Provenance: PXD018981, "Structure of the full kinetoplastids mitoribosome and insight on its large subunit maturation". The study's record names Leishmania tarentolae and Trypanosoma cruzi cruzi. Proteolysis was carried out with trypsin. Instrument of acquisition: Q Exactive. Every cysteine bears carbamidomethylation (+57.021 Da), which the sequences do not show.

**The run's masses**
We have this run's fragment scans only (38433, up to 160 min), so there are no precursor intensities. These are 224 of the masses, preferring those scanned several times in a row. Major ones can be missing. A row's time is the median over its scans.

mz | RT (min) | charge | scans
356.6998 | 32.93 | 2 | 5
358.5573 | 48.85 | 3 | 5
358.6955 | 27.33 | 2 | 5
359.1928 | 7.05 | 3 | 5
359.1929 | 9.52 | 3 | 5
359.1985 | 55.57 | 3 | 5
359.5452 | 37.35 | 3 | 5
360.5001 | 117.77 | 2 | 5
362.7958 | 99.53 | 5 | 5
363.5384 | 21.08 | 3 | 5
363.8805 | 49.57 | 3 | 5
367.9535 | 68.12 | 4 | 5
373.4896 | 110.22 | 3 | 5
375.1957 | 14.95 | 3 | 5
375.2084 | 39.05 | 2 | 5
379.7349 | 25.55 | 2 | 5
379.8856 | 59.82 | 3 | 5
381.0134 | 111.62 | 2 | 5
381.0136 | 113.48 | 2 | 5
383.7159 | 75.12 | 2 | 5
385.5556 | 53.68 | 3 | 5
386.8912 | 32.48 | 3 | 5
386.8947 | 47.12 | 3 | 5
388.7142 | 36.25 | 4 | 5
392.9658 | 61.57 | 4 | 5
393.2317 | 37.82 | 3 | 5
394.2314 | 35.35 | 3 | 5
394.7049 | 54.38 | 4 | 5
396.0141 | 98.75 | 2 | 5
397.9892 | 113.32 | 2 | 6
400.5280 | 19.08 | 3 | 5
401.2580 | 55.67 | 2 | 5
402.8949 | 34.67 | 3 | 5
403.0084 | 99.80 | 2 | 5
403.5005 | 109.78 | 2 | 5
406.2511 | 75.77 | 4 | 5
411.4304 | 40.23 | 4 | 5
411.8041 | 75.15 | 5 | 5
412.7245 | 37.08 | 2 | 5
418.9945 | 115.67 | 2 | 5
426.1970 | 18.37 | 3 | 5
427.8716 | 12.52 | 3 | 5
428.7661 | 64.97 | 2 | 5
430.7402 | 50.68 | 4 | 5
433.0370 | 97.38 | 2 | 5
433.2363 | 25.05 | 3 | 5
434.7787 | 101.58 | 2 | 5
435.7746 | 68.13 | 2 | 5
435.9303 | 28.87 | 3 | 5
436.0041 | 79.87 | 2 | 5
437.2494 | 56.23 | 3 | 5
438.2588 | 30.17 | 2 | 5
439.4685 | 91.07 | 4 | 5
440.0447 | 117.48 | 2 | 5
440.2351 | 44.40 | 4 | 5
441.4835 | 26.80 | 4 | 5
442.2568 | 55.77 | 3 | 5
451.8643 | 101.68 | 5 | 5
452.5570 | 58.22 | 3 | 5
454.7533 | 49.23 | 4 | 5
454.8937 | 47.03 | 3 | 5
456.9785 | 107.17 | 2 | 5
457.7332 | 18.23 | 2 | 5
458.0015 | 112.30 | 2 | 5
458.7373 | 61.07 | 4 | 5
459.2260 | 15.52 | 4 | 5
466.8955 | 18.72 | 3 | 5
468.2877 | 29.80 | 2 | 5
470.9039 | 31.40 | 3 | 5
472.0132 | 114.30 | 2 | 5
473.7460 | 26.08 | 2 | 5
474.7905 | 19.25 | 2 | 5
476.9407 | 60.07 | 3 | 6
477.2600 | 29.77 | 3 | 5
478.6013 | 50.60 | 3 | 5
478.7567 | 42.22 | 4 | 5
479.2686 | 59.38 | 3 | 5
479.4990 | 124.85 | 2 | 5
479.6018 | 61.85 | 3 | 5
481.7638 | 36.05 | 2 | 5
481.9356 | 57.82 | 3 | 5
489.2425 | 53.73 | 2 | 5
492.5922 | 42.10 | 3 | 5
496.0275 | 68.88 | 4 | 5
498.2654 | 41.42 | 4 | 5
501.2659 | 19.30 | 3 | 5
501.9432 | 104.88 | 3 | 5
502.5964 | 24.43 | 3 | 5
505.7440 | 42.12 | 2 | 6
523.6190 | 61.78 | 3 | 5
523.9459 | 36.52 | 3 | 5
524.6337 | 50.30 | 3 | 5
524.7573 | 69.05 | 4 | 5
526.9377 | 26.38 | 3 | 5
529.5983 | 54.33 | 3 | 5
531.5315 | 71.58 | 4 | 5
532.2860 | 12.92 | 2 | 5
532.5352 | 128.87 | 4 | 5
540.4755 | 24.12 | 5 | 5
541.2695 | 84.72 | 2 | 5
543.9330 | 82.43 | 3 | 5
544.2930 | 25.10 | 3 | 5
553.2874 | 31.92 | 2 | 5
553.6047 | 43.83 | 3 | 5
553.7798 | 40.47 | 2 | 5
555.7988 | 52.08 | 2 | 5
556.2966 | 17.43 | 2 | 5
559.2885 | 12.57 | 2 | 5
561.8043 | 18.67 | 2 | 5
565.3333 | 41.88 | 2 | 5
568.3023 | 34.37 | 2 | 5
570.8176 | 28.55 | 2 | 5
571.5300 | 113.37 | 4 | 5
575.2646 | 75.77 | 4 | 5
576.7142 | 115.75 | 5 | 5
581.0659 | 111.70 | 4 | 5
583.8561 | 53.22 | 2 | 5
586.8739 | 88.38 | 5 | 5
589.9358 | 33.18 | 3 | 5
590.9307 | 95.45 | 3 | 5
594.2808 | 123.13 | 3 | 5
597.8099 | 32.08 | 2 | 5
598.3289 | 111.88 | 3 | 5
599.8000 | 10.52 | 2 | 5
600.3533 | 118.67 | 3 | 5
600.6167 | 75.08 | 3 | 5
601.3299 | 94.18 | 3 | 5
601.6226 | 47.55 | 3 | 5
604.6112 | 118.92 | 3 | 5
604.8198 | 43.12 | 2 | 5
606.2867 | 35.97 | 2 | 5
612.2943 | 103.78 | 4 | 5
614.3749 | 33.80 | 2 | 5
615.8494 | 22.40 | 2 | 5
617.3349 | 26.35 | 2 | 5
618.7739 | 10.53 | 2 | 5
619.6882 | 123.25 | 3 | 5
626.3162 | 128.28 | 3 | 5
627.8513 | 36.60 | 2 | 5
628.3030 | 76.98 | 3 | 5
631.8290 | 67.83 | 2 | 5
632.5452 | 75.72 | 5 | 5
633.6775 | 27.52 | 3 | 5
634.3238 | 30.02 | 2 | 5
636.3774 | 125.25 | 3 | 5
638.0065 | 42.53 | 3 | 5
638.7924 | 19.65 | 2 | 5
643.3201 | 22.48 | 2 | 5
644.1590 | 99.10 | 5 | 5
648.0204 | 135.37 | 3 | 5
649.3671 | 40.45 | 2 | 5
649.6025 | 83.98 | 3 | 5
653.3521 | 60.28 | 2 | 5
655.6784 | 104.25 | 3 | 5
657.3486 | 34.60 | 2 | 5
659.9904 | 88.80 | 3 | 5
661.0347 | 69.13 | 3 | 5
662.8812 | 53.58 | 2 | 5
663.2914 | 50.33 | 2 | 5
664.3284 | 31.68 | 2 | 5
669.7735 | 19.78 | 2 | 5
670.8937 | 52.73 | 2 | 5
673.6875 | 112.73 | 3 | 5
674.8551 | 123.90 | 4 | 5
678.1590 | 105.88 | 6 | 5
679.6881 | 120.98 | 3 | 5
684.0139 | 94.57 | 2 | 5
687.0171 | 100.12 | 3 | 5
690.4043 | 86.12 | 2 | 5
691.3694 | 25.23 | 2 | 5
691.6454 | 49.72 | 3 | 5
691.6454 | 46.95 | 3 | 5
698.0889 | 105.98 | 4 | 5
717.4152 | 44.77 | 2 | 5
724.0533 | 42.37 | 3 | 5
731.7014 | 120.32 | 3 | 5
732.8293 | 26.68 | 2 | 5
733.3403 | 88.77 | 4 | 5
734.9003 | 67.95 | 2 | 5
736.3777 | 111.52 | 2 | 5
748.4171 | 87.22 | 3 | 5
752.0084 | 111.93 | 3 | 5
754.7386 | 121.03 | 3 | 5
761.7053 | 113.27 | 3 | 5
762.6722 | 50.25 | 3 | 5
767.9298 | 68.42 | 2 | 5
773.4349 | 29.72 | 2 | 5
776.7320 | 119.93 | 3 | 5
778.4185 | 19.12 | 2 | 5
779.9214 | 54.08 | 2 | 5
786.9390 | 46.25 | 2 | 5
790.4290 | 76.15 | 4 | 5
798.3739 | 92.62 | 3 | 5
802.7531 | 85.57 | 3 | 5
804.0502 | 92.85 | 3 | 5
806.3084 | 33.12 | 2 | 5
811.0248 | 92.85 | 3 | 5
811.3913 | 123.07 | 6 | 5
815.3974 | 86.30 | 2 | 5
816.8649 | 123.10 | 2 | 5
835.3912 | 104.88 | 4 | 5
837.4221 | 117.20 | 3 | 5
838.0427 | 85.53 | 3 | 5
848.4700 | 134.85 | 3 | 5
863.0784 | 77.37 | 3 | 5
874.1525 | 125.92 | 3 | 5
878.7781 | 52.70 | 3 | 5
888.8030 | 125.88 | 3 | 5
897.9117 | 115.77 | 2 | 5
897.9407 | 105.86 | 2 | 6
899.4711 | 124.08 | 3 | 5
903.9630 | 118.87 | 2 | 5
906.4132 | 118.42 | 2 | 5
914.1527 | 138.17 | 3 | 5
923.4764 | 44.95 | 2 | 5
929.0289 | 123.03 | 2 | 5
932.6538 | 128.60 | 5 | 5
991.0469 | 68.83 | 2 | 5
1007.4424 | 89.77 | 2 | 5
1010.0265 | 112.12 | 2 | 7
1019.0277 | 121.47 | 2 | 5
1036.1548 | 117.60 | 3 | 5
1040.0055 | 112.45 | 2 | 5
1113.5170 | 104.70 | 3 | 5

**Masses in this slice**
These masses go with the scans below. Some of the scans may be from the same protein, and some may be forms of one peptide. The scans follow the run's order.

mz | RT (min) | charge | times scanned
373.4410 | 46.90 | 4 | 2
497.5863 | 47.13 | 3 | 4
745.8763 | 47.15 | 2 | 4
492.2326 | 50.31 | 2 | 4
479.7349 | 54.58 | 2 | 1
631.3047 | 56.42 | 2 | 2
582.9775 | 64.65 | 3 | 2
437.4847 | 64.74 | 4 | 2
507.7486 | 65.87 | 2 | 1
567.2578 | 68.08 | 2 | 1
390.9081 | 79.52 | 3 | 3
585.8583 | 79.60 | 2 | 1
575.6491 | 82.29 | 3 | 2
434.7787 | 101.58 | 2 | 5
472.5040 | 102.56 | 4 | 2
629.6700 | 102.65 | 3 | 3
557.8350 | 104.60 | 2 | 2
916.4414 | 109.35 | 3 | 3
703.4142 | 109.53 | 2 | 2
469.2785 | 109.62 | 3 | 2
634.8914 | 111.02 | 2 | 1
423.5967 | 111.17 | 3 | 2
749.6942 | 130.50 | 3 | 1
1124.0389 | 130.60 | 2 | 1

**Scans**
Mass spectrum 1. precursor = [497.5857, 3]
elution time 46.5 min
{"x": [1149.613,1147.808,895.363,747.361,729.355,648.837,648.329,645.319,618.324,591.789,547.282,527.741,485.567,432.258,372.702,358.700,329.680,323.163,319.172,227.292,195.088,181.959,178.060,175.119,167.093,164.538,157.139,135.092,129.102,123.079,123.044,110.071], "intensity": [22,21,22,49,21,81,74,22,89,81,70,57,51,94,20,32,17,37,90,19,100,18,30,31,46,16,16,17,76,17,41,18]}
Ion assignments: y1+ = 175.119, y3+ = 319.172, y4+ = 432.258, y5+ = 547.282, y6+ = 618.324, y7+ = 747.361, b6+ = 645.319, b6++ = 323.163, y7-H2O+ = 729.355
Leading candidate: TKKGDDVEADLSGR (very strong)

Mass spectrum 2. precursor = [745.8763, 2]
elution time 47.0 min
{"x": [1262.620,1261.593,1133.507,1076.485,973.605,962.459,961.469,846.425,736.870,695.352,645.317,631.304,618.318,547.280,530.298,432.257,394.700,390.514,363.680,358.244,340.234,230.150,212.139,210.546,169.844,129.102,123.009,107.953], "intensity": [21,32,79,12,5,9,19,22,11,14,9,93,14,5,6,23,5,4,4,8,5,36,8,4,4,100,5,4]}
The same neutral mass as scan 1, at another charge and at about the same time. Shared peaks include scan 1's b6+, y4+, y5+ and y6+.
Ion assignments: y4+ = 432.257, y5+ = 547.280, y6+ = 618.318, y8+ = 846.425, y9+ = 961.469, y10+ = 1076.485, y11+ = 1133.507, y12+ = 1261.593, y12++ = 631.304, y13++ = 695.352, b2+ = 230.150, b3+ = 358.244, b5+ = 530.298, b6+ = 645.317, b2-H2O+ = 212.139, b3-H2O+ = 340.234, precursor-H2O++ = 736.870
Leading candidate: TKKGDDVEADLSGR (very strong)

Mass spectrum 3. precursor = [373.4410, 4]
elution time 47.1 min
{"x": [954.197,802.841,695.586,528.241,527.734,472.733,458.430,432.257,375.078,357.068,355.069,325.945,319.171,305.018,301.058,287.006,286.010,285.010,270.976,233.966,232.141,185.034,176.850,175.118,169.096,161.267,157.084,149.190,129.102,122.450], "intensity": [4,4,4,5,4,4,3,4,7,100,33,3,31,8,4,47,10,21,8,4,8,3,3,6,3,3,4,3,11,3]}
The same neutral mass as scan 1, in a different charge state. Recurring here: scan 1's y1+, y3+ and y4+.
Ion assignments: y1+ = 175.118, y2+ = 232.141, y3+ = 319.171, y4+ = 432.257, b9++ = 472.733
Leading candidate: TKKGDDVEADLSGR (strong)

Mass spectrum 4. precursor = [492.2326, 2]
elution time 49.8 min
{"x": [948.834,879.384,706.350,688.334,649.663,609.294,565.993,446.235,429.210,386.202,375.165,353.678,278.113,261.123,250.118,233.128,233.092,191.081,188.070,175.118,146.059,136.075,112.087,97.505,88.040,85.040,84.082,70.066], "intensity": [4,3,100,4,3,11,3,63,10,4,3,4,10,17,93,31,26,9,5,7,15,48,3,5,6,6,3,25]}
Ion assignments: y1+ = 175.118, y4+ = 446.235, y5+ = 609.294, y6+ = 706.350, y6++ = 353.678, b2+ = 278.113, b3+ = 375.165, y4-NH3+ = 429.210, y6-H2O+ = 688.334, a2+ = 250.118, int YP-CO = 233.128, int YP = 261.123, immonium P = 70.066, immonium R-NH3 = 112.087, immonium Y = 136.075
Leading candidate: NYPYPSSR (very strong)

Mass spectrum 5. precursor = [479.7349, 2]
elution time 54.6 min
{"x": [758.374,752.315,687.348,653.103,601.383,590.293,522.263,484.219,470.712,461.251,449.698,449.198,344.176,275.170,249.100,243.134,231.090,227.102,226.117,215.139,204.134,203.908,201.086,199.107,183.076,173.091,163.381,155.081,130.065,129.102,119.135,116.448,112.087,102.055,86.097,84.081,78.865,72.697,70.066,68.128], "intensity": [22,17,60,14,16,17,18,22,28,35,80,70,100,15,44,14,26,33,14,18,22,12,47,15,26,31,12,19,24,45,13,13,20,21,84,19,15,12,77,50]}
Ion assignments: y2+ = 204.134, y3+ = 275.170, y4+ = 461.251, y5+ = 590.293, y6+ = 687.348, y6++ = 344.176, y7+ = 758.374, b2+ = 201.086, y1-H2O+ = 129.102, b2-H2O+ = 183.076, a1+ = 102.055, a2+ = 173.091, int APEW = 484.219, immonium P = 70.066, immonium K-NH3 = 84.081
Leading candidate: EAAPEWAGK (very strong)

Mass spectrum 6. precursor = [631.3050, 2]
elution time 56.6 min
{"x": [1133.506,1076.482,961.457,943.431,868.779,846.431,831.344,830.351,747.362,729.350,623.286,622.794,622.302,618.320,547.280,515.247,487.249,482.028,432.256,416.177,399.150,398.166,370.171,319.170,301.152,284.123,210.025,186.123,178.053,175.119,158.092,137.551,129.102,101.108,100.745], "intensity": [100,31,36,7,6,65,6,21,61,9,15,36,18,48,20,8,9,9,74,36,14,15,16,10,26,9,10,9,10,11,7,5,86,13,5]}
Relative to scan 3, the neutral mass is about 229.14 Da lighter. Recurring here: scan 3's y1+, y3+ and y4+.
Ion assignments: y1+ = 175.119, y3+ = 319.170, y4+ = 432.256, y5+ = 547.280, y6+ = 618.320, y7+ = 747.362, y8+ = 846.431, y9+ = 961.457, y10+ = 1076.482, y11+ = 1133.506, b2+ = 186.123, b3+ = 301.152, b4+ = 416.177, b5+ = 515.247, b8+ = 830.351, b9+ = 943.431, y1-NH3+ = 158.092, y7-H2O+ = 729.350, b3-NH3+ = 284.123, b4-H2O+ = 398.166, b4-NH3+ = 399.150, a1+ = 101.108, a5+ = 487.249, precursor-H2O++ = 622.302, precursor-NH3++ = 622.794
Leading candidate: KGDDVEADLSGR (very strong)

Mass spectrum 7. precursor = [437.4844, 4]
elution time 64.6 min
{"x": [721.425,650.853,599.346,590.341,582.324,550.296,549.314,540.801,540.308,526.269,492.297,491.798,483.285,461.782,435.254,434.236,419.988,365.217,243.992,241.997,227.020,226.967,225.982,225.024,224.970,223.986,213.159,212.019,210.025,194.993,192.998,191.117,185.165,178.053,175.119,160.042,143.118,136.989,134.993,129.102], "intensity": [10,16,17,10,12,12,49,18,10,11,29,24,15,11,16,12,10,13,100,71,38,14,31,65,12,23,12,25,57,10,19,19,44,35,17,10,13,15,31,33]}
Ion assignments: y3+ = 365.217, y6+ = 721.425, y10++ = 582.324, y11++ = 650.853, y11+++ = 434.236, y13+++ = 526.269, y1-H2O+ = 129.102, a2+ = 143.118
Leading candidate: VAFEHANEKKIDFAK (strong)

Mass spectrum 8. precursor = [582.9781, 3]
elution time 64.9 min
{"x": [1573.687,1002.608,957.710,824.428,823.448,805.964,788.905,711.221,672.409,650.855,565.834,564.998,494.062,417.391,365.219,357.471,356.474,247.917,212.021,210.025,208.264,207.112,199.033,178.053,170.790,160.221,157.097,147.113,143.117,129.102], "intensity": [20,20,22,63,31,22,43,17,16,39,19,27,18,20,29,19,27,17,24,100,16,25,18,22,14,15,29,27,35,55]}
Ion assignments: y1+ = 147.113, y3+ = 365.219, y11++ = 650.855, y13++ = 788.905, y14++ = 824.428, y1-H2O+ = 129.102, a2+ = 143.117
Leading candidate: VAFEHANEKKIDFAK (strong)

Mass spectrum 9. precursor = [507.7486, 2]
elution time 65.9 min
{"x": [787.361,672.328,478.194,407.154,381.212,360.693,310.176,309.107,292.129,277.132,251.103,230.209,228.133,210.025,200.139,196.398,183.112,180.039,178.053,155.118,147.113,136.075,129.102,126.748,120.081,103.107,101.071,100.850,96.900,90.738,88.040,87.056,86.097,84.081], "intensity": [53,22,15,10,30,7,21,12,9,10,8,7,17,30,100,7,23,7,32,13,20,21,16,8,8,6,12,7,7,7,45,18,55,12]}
Ion assignments: y1+ = 147.113, y2+ = 310.176, y3+ = 381.212, y5+ = 672.328, y6+ = 787.361, b2+ = 228.133, y1-H2O+ = 129.102, a1+ = 87.056, a2+ = 200.139, int YQ = 292.129, int DYQ = 407.154, int DYQA = 478.194, immonium K-NH3 = 84.081, immonium L/I = 86.097, immonium D = 88.040, immonium Q = 101.071, immonium Y = 136.075
Leading candidate: NLDYQAYK (very strong)

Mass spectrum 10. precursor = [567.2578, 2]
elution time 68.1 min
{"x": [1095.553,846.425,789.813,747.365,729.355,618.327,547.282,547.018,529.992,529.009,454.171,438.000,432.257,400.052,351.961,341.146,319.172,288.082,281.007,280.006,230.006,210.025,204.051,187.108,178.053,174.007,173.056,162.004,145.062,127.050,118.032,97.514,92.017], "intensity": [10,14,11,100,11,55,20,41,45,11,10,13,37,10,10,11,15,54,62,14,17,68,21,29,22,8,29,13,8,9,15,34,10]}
Against scan 6, the neutral mass is about 128.09 Da lighter. Recurring here: that scan's y3+, y4+, y5+, y6+, y7+ and y8+. Shifted by that mass: scan 6's b3+ to 173.056 (b2+ here), b4+ to 288.082 (b3+ here).
Ion assignments: y3+ = 319.172, y4+ = 432.257, y5+ = 547.282, y6+ = 618.327, y7+ = 747.365, y8+ = 846.425, b2+ = 173.056, b3+ = 288.082, y7-H2O+ = 729.355, a2+ = 145.062
Leading candidate: GDDVEADLSGR (very strong)

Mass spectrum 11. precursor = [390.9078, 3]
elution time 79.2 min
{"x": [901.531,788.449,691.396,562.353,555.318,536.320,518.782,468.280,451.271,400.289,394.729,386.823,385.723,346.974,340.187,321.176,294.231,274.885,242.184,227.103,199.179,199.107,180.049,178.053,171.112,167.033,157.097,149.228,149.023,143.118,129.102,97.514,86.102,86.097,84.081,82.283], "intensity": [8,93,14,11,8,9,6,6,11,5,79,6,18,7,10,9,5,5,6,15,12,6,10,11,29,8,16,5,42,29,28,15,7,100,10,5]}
Ion assignments: y3+ = 321.176, y5+ = 562.353, y6+ = 691.396, y7+ = 788.449, y7++ = 394.729, y8+ = 901.531, y8++ = 451.271, y10++ = 536.320, b2+ = 157.097, y7-H2O++ = 385.723, a2+ = 129.102, a3+ = 242.184, int GL-CO = 143.118, int GL = 171.112, int PE-CO = 199.107, int PE = 227.103, int LPE = 340.187, int PELK = 468.280, immonium K-NH3 = 84.081, immonium L/I = 86.097
Leading candidate: VGLLPELKSSK (very strong)

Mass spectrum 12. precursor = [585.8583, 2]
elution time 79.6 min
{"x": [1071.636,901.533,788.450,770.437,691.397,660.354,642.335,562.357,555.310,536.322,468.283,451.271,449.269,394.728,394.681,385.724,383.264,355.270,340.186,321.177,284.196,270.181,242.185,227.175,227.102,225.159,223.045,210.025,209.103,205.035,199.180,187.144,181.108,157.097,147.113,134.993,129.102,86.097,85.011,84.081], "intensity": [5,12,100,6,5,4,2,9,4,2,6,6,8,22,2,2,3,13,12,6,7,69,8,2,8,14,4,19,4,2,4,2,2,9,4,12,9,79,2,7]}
The same neutral mass as scan 11, at another charge and at about the same time. Recurring here: scan 11's y3+, y5+, y6+, y7+, y7++, y8+, y8++ and y10++.
Ion assignments: y1+ = 147.113, y3+ = 321.177, y4+ = 449.269, y5+ = 562.357, y6+ = 691.397, y7+ = 788.450, y7++ = 394.728, y8+ = 901.533, y8++ = 451.271, y10+ = 1071.636, y10++ = 536.322, b2+ = 157.097, b3+ = 270.181, b4+ = 383.264, y7-H2O+ = 770.437, y7-H2O++ = 385.724, a2+ = 129.102, a3+ = 242.185, a4+ = 355.270, int LL-CO = 199.180, int PE = 227.102, int LL = 227.175, int GLL = 284.196, int LPE = 340.186, int PELK = 468.283, int PELKS = 555.310, immonium K-NH3 = 84.081, immonium L/I = 86.097
Leading candidate: VGLLPELKSSK (very strong)

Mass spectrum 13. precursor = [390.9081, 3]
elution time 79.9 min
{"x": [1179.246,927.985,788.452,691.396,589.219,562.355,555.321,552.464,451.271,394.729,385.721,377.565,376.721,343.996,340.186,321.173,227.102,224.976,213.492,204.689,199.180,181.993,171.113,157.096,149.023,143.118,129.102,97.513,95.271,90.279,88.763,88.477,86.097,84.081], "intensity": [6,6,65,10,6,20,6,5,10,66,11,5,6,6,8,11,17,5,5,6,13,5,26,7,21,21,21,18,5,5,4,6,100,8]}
Same neutral mass as scan 12, in a different charge state and at about the same time. Shared peaks include scan 12's b2+, y3+, y5+, y6+, y7+, y7++ and y8++.
Ion assignments: y3+ = 321.173, y5+ = 562.355, y6+ = 691.396, y7+ = 788.452, y7++ = 394.729, y8++ = 451.271, b2+ = 157.096, y7-H2O++ = 385.721, a2+ = 129.102, int GL-CO = 143.118, int GL = 171.113, int PE = 227.102, int LPE = 340.186, immonium K-NH3 = 84.081, immonium L/I = 86.097
Leading candidate: VGLLPELKSSK (very strong)

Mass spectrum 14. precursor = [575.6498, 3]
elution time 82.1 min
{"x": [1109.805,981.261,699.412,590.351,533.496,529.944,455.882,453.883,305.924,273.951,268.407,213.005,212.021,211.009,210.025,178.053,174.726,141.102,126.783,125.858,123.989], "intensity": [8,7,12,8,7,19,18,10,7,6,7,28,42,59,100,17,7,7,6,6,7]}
Ion assignments: no assignments
Leading candidate: no peptide assigned

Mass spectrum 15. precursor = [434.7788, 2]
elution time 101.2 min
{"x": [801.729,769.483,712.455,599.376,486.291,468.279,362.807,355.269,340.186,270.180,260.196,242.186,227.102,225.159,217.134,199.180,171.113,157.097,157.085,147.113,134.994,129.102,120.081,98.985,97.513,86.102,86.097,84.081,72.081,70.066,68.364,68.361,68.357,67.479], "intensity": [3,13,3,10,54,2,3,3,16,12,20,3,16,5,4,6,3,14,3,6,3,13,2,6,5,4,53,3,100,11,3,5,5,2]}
Against scan 11, this peptide measures about 302.16 Da lighter. Shared peaks include that scan's b2+. Moved by the same mass: that scan's y5+ to 260.196 (y2+ here), y7+ to 486.291 (y4+ here), y8+ to 599.376 (y5+ here).
Ion assignments: y1+ = 147.113, y2+ = 260.196, y4+ = 486.291, y5+ = 599.376, y6+ = 712.455, y7+ = 769.483, b2+ = 157.097, b3+ = 270.180, y4-H2O+ = 468.279, a2+ = 129.102, a3+ = 242.186, int GL = 171.113, int PE = 227.102, int LPE = 340.186, immonium P = 70.066, immonium V = 72.081, immonium K-NH3 = 84.081, immonium L/I = 86.097
Leading candidate: VGLLPELK (very strong)

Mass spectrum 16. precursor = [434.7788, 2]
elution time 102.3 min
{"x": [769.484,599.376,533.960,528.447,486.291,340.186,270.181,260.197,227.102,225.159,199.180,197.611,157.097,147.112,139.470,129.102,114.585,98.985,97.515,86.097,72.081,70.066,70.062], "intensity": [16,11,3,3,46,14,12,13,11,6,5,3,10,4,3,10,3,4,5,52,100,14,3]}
The same precursor as scan 15. Recurring here: that scan's b2+, b3+, y1+, y2+, y4+, y5+ and y7+.
Ion assignments: y1+ = 147.112, y2+ = 260.197, y4+ = 486.291, y5+ = 599.376, y7+ = 769.484, b2+ = 157.097, b3+ = 270.181, a2+ = 129.102, int PE = 227.102, int LPE = 340.186, immonium P = 70.066, immonium V = 72.081, immonium L/I = 86.097
Leading candidate: VGLLPELK (very strong)

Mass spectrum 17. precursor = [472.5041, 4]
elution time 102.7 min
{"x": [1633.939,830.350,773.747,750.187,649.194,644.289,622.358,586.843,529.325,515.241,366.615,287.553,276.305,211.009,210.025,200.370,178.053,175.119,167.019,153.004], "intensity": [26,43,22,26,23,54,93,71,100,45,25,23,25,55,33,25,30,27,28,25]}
Against scan 6, this peptide measures about 625.39 Da heavier. Shared peaks include scan 6's b5+, b8+ and y1+.
Ion assignments: y1+ = 175.119, y10++ = 529.325, y11++ = 586.843, y12++ = 622.358, b5+ = 515.241, b6+ = 644.289, b8+ = 830.350
Leading candidate: KGDDVEADLSGRLVSAVR (strong)

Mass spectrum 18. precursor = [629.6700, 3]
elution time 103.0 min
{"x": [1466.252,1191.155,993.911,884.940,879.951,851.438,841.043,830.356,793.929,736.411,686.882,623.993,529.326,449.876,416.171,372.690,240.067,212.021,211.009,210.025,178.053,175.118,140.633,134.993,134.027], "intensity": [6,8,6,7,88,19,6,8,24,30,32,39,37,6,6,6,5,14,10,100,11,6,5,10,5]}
Same neutral mass as scan 17, at another charge and at about the same time. The peaks in common include that scan's b8+, y1+ and y10++.
Ion assignments: y1+ = 175.118, y10++ = 529.326, y13++ = 686.882, y14++ = 736.411, y15++ = 793.929, y16++ = 851.438, y17++ = 879.951, b4+ = 416.171, b8+ = 830.356, precursor-NH3+++ = 623.993
Leading candidate: KGDDVEADLSGRLVSAVR (strong)

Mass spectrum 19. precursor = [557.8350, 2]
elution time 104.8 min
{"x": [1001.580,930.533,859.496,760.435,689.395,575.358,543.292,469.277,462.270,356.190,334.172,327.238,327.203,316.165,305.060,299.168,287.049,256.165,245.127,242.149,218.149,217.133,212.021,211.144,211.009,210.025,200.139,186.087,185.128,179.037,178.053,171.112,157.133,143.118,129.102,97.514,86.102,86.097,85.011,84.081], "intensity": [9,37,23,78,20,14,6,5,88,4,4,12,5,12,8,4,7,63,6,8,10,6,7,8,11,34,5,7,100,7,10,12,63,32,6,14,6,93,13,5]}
Ion assignments: y2+ = 218.149, y4+ = 462.270, y5+ = 575.358, y6+ = 689.395, y7+ = 760.435, y8+ = 859.496, y9+ = 930.533, y10+ = 1001.580, b2+ = 185.128, b3+ = 256.165, y1-H2O+ = 129.102, y2-H2O+ = 200.139, a2+ = 157.133, int AV-CO = 143.118, int AV = 171.112, int AN = 186.087, int LP = 211.144, int PF-CO = 217.133, int AAV = 242.149, int PF = 245.127, int ANL = 299.168, int PFA = 316.165, int AVAN = 356.190, immonium K-NH3 = 84.081, immonium L/I = 86.097
Leading candidate: LAAVANLPFAK (very strong)

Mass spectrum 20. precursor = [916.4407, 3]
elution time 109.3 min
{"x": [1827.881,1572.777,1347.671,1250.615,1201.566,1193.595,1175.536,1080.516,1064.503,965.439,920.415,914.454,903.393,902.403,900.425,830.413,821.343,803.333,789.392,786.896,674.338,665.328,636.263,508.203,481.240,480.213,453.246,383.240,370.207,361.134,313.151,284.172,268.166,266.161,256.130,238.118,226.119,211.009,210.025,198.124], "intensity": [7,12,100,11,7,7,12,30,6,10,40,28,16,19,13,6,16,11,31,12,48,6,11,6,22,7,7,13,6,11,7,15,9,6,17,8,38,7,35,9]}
Ion assignments: y2+ = 284.172, y3+ = 383.240, y7+ = 789.392, y9+ = 1080.516, y10+ = 1193.595, y11+ = 1250.615, y12+ = 1347.671, y12++ = 674.338, y14+ = 1572.777, y14++ = 786.896, y15++ = 830.413, y17+ = 1827.881, y17++ = 914.454, b4+ = 361.134, b5+ = 508.203, b6+ = 636.263, b8+ = 821.343, b9+ = 920.415, b12+ = 1175.536, y2-H2O+ = 266.161, y4-NH3+ = 481.240, y8-NH3+ = 900.425, y12-H2O++ = 665.328, b8-H2O+ = 803.333, b9-H2O+ = 902.403, b9-NH3+ = 903.393, int PQ-CO = 198.124, int PQ = 226.119, int PAS-H2O = 238.118, int PAS = 256.130, int VPA = 268.166, int SPQ = 313.151
Leading candidate: TGSDFQGQVPASPQPGLYQGFSDVHK (very strong)

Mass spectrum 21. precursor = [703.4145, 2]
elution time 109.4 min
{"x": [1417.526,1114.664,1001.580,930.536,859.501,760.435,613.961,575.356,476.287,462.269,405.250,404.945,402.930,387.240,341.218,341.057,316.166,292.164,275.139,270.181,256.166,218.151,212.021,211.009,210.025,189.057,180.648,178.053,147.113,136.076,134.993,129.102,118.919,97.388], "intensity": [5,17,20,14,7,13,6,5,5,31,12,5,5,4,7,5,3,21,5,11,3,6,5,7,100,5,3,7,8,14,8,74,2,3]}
Against scan 19, this peptide measures about 291.16 Da heavier. Shared peaks include that scan's y2+, y4+, y5+, y7+, y8+, y9+ and y10+. Shifted by that mass: scan 19's b2+ to 476.287 (b4+ here).
Ion assignments: y1+ = 147.113, y2+ = 218.151, y4+ = 462.269, y5+ = 575.356, y7+ = 760.435, y8+ = 859.501, y9+ = 930.536, y10+ = 1001.580, y11+ = 1114.664, b2+ = 292.164, b3+ = 405.250, b4+ = 476.287, y1-H2O+ = 129.102, b2-NH3+ = 275.139, b3-H2O+ = 387.240, int LAA = 256.166, int PFA = 316.166, immonium Y = 136.076
Leading candidate: YKLAAVANLPFAK (very strong)

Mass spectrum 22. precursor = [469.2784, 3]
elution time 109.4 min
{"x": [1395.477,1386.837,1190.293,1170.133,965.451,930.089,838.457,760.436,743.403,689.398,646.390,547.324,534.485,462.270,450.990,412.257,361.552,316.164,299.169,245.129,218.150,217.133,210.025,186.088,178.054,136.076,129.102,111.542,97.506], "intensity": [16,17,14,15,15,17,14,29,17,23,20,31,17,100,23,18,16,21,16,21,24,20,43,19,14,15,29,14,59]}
The same neutral mass as scan 21, at another charge and at about the same time. Recurring here: scan 21's y2+, y4+ and y7+.
Ion assignments: y2+ = 218.150, y4+ = 462.270, y6+ = 689.398, y7+ = 760.436, b5+ = 547.324, b6+ = 646.390, y1-H2O+ = 129.102, y7-NH3+ = 743.403, int ANL = 299.169, int PFA = 316.164, immonium Y = 136.076
Leading candidate: YKLAAVANLPFAK (strong)

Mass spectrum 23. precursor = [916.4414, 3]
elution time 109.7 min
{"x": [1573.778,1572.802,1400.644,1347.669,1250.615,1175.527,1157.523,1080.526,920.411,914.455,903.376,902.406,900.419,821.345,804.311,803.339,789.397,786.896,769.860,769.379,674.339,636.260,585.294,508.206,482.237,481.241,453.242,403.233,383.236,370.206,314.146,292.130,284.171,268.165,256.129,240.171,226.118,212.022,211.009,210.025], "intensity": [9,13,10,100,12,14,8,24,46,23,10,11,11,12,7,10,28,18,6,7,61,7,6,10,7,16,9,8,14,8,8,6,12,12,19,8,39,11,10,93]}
Same precursor as scan 20 and at about the same time. Shared peaks include scan 20's y7+, y9+, y11+, y12+, y12++, y14+, y14++ and y17++.
Ion assignments: y2+ = 284.171, y3+ = 383.236, y5+ = 585.294, y7+ = 789.397, y9+ = 1080.526, y11+ = 1250.615, y12+ = 1347.669, y12++ = 674.339, y14+ = 1572.802, y14++ = 786.896, y17++ = 914.455, b5+ = 508.206, b6+ = 636.260, b8+ = 821.345, b9+ = 920.411, b12+ = 1175.527, b14+ = 1400.644, y4-NH3+ = 481.241, y8-NH3+ = 900.419, b8-H2O+ = 803.339, b8-NH3+ = 804.311, b9-H2O+ = 902.406, b9-NH3+ = 903.376, b12-H2O+ = 1157.523, int PQ = 226.118, int PAS = 256.129, int VPA = 268.165, int YQ = 292.130, int QGQ = 314.146
Leading candidate: TGSDFQGQVPASPQPGLYQGFSDVHK (strong)

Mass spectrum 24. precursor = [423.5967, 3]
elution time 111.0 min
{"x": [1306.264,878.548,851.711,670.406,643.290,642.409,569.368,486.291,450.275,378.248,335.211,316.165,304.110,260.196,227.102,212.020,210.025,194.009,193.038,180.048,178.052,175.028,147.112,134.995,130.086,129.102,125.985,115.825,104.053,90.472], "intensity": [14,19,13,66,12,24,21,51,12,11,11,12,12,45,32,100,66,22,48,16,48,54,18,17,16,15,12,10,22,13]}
Compared with scan 15, this peptide measures about 400.23 Da heavier. Recurring here: that scan's y1+, y2+ and y4+. Moved by the same mass: scan 15's b3+ to 670.406 (b6+ here).
Ion assignments: y1+ = 147.112, y2+ = 260.196, y4+ = 486.291, y10++ = 569.368, b6+ = 670.406, y1-H2O+ = 129.102, y1-NH3+ = 130.086, a6+ = 642.409, immonium M = 104.053
Leading candidate: MIRVGLLPELK (very strong)

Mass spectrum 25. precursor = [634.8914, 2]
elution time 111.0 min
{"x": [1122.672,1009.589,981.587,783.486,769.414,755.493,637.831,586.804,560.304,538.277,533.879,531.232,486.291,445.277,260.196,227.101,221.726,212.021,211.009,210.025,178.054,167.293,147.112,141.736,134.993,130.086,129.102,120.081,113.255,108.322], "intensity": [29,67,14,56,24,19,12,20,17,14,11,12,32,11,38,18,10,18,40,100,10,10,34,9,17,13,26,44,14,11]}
Same neutral mass as scan 24, at another charge and at about the same time. Recurring here: scan 24's y1+, y2+ and y4+.
Ion assignments: y1+ = 147.112, y2+ = 260.196, y4+ = 486.291, b7+ = 783.486, b9+ = 1009.589, b10+ = 1122.672, y1-H2O+ = 129.102, y1-NH3+ = 130.086, a7+ = 755.493, a9+ = 981.587
Leading candidate: MIRVGLLPELK (strong)

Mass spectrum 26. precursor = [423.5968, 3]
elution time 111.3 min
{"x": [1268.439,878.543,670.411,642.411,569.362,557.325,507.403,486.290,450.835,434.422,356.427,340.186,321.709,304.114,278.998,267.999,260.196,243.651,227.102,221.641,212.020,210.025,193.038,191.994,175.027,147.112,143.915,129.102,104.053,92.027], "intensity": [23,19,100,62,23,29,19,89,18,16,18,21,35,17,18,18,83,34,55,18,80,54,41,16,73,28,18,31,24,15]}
Same precursor as scan 24 and at about the same time. Shared peaks include that scan's b6+, y1+, y2+, y4+ and y10++.
Ion assignments: y1+ = 147.112, y2+ = 260.196, y4+ = 486.290, y4++ = 243.651, y10++ = 569.362, b5+ = 557.325, b6+ = 670.411, y1-H2O+ = 129.102, a6+ = 642.411, int LPE = 340.186, immonium M = 104.053
Leading candidate: MIRVGLLPELK (very strong)

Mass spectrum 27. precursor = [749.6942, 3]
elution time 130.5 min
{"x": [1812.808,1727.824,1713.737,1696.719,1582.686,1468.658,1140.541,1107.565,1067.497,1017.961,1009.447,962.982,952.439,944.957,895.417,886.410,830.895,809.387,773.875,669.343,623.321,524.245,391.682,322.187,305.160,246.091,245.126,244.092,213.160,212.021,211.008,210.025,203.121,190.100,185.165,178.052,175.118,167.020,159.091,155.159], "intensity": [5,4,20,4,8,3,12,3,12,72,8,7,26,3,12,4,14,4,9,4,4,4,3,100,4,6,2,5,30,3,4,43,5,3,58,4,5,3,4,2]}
Ion assignments: y1+ = 175.118, y2+ = 322.187, y4+ = 524.245, y6+ = 809.387, y9+ = 1140.541, y12++ = 773.875, y13++ = 830.895, y14++ = 895.417, y15++ = 952.439, y16++ = 1017.961, y17++ = 1067.497, b2+ = 213.160, y2-NH3+ = 305.160, y14-H2O++ = 886.410, y16-NH3++ = 1009.447, a2+ = 185.165, int NE = 244.092, int MN = 246.091, immonium W = 159.091
Leading candidate: IVMNENYSRPSFWVSDFR (very strong)

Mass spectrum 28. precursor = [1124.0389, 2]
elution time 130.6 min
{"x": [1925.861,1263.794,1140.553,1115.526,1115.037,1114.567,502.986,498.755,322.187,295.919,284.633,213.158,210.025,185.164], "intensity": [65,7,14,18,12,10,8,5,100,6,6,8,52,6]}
The same neutral mass as scan 27, in a different charge state and at about the same time. The peaks in common include scan 27's b2+, y2+ and y9+.
Ion assignments: y2+ = 322.187, y9+ = 1140.553, b2+ = 213.158, b16+ = 1925.861, a2+ = 185.164, precursor-H2O++ = 1115.037, precursor-NH3++ = 1115.526
Leading candidate: IVMNENYSRPSFWVSDFR (weak)

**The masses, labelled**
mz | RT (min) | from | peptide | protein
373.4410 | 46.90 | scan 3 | TKKGDDVEADLSGR | Uncharacterized protein (A0A2V2VUP5)
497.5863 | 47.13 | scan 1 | TKKGDDVEADLSGR | Uncharacterized protein (A0A2V2VUP5)
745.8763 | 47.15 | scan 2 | TKKGDDVEADLSGR | Uncharacterized protein (A0A2V2VUP5)
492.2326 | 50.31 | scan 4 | NYPYPSSR | Uncharacterized protein (A0A2V2VUP5)
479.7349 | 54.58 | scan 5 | EAAPEWAGK | mpx
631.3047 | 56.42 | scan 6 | KGDDVEADLSGR | Uncharacterized protein (A0A2V2VUP5)
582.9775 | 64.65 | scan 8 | VAFEHANEKKIDFAK | Uncharacterized protein (A0A2V2WC61)
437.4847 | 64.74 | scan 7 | VAFEHANEKKIDFAK | Uncharacterized protein (A0A2V2WC61)
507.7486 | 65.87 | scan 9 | NLDYQAYK | mpx
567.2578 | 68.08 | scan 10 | GDDVEADLSGR | Uncharacterized protein (A0A2V2VUP5)
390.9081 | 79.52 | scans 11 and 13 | VGLLPELKSSK | Uncharacterized protein (A0A2V2VUP5)
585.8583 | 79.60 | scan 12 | VGLLPELKSSK | Uncharacterized protein (A0A2V2VUP5)
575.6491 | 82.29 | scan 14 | not assigned | -
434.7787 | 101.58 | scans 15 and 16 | VGLLPELK | Uncharacterized protein (A0A2V2VUP5)
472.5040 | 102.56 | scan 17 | KGDDVEADLSGRLVSAVR | Uncharacterized protein (A0A2V2VUP5)
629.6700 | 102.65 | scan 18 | KGDDVEADLSGRLVSAVR | Uncharacterized protein (A0A2V2VUP5)
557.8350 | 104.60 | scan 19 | LAAVANLPFAK | Uncharacterized protein (A0A2V2VUP5)
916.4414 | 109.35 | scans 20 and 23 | TGSDFQGQVPASPQPGLYQGFSDVHK | Uncharacterized protein (A0A2V2WC61)
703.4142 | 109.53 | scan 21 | YKLAAVANLPFAK | Uncharacterized protein (A0A2V2VUP5)
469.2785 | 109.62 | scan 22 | YKLAAVANLPFAK | Uncharacterized protein (A0A2V2VUP5)
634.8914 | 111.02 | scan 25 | MIRVGLLPELK | Uncharacterized protein (A0A2V2VUP5)
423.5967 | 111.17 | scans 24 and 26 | MIRVGLLPELK | Uncharacterized protein (A0A2V2VUP5)
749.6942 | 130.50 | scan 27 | IVMNENYSRPSFWVSDFR | Uncharacterized protein (A0A2V2WC61)
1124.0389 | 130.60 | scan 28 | IVMNENYSRPSFWVSDFR (uncertain) | Uncharacterized protein (A0A2V2WC61), if the peptide is right

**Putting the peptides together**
- Scans 1, 2, 3, 4, 6, 10, 11, 12, 13, 15, 16, 17, 18, 19, 21, 22, 24, 25 and 26: 10 peptides of Uncharacterized protein (C4B63_8g195, A0A2V2VUP5, Trypanosoma cruzi). These scans cover residues 213-220 and 242-288 of its 307 residues.
- Scans 5 and 9: 2 peptides of thioredoxin-dependent peroxiredoxin (mpx, O79469, Trypanosoma cruzi). These scans cover residues 27-34 and 40-48 of its 226 residues.
- Scans 7, 8, 20, 23 and 27: 3 peptides of Uncharacterized protein (C3747_123g61, A0A2V2WC61, Trypanosoma cruzi). These scans cover residues 44-61, 68-93 and 117-131 of its 185 residues. Scan 28 may belong here too.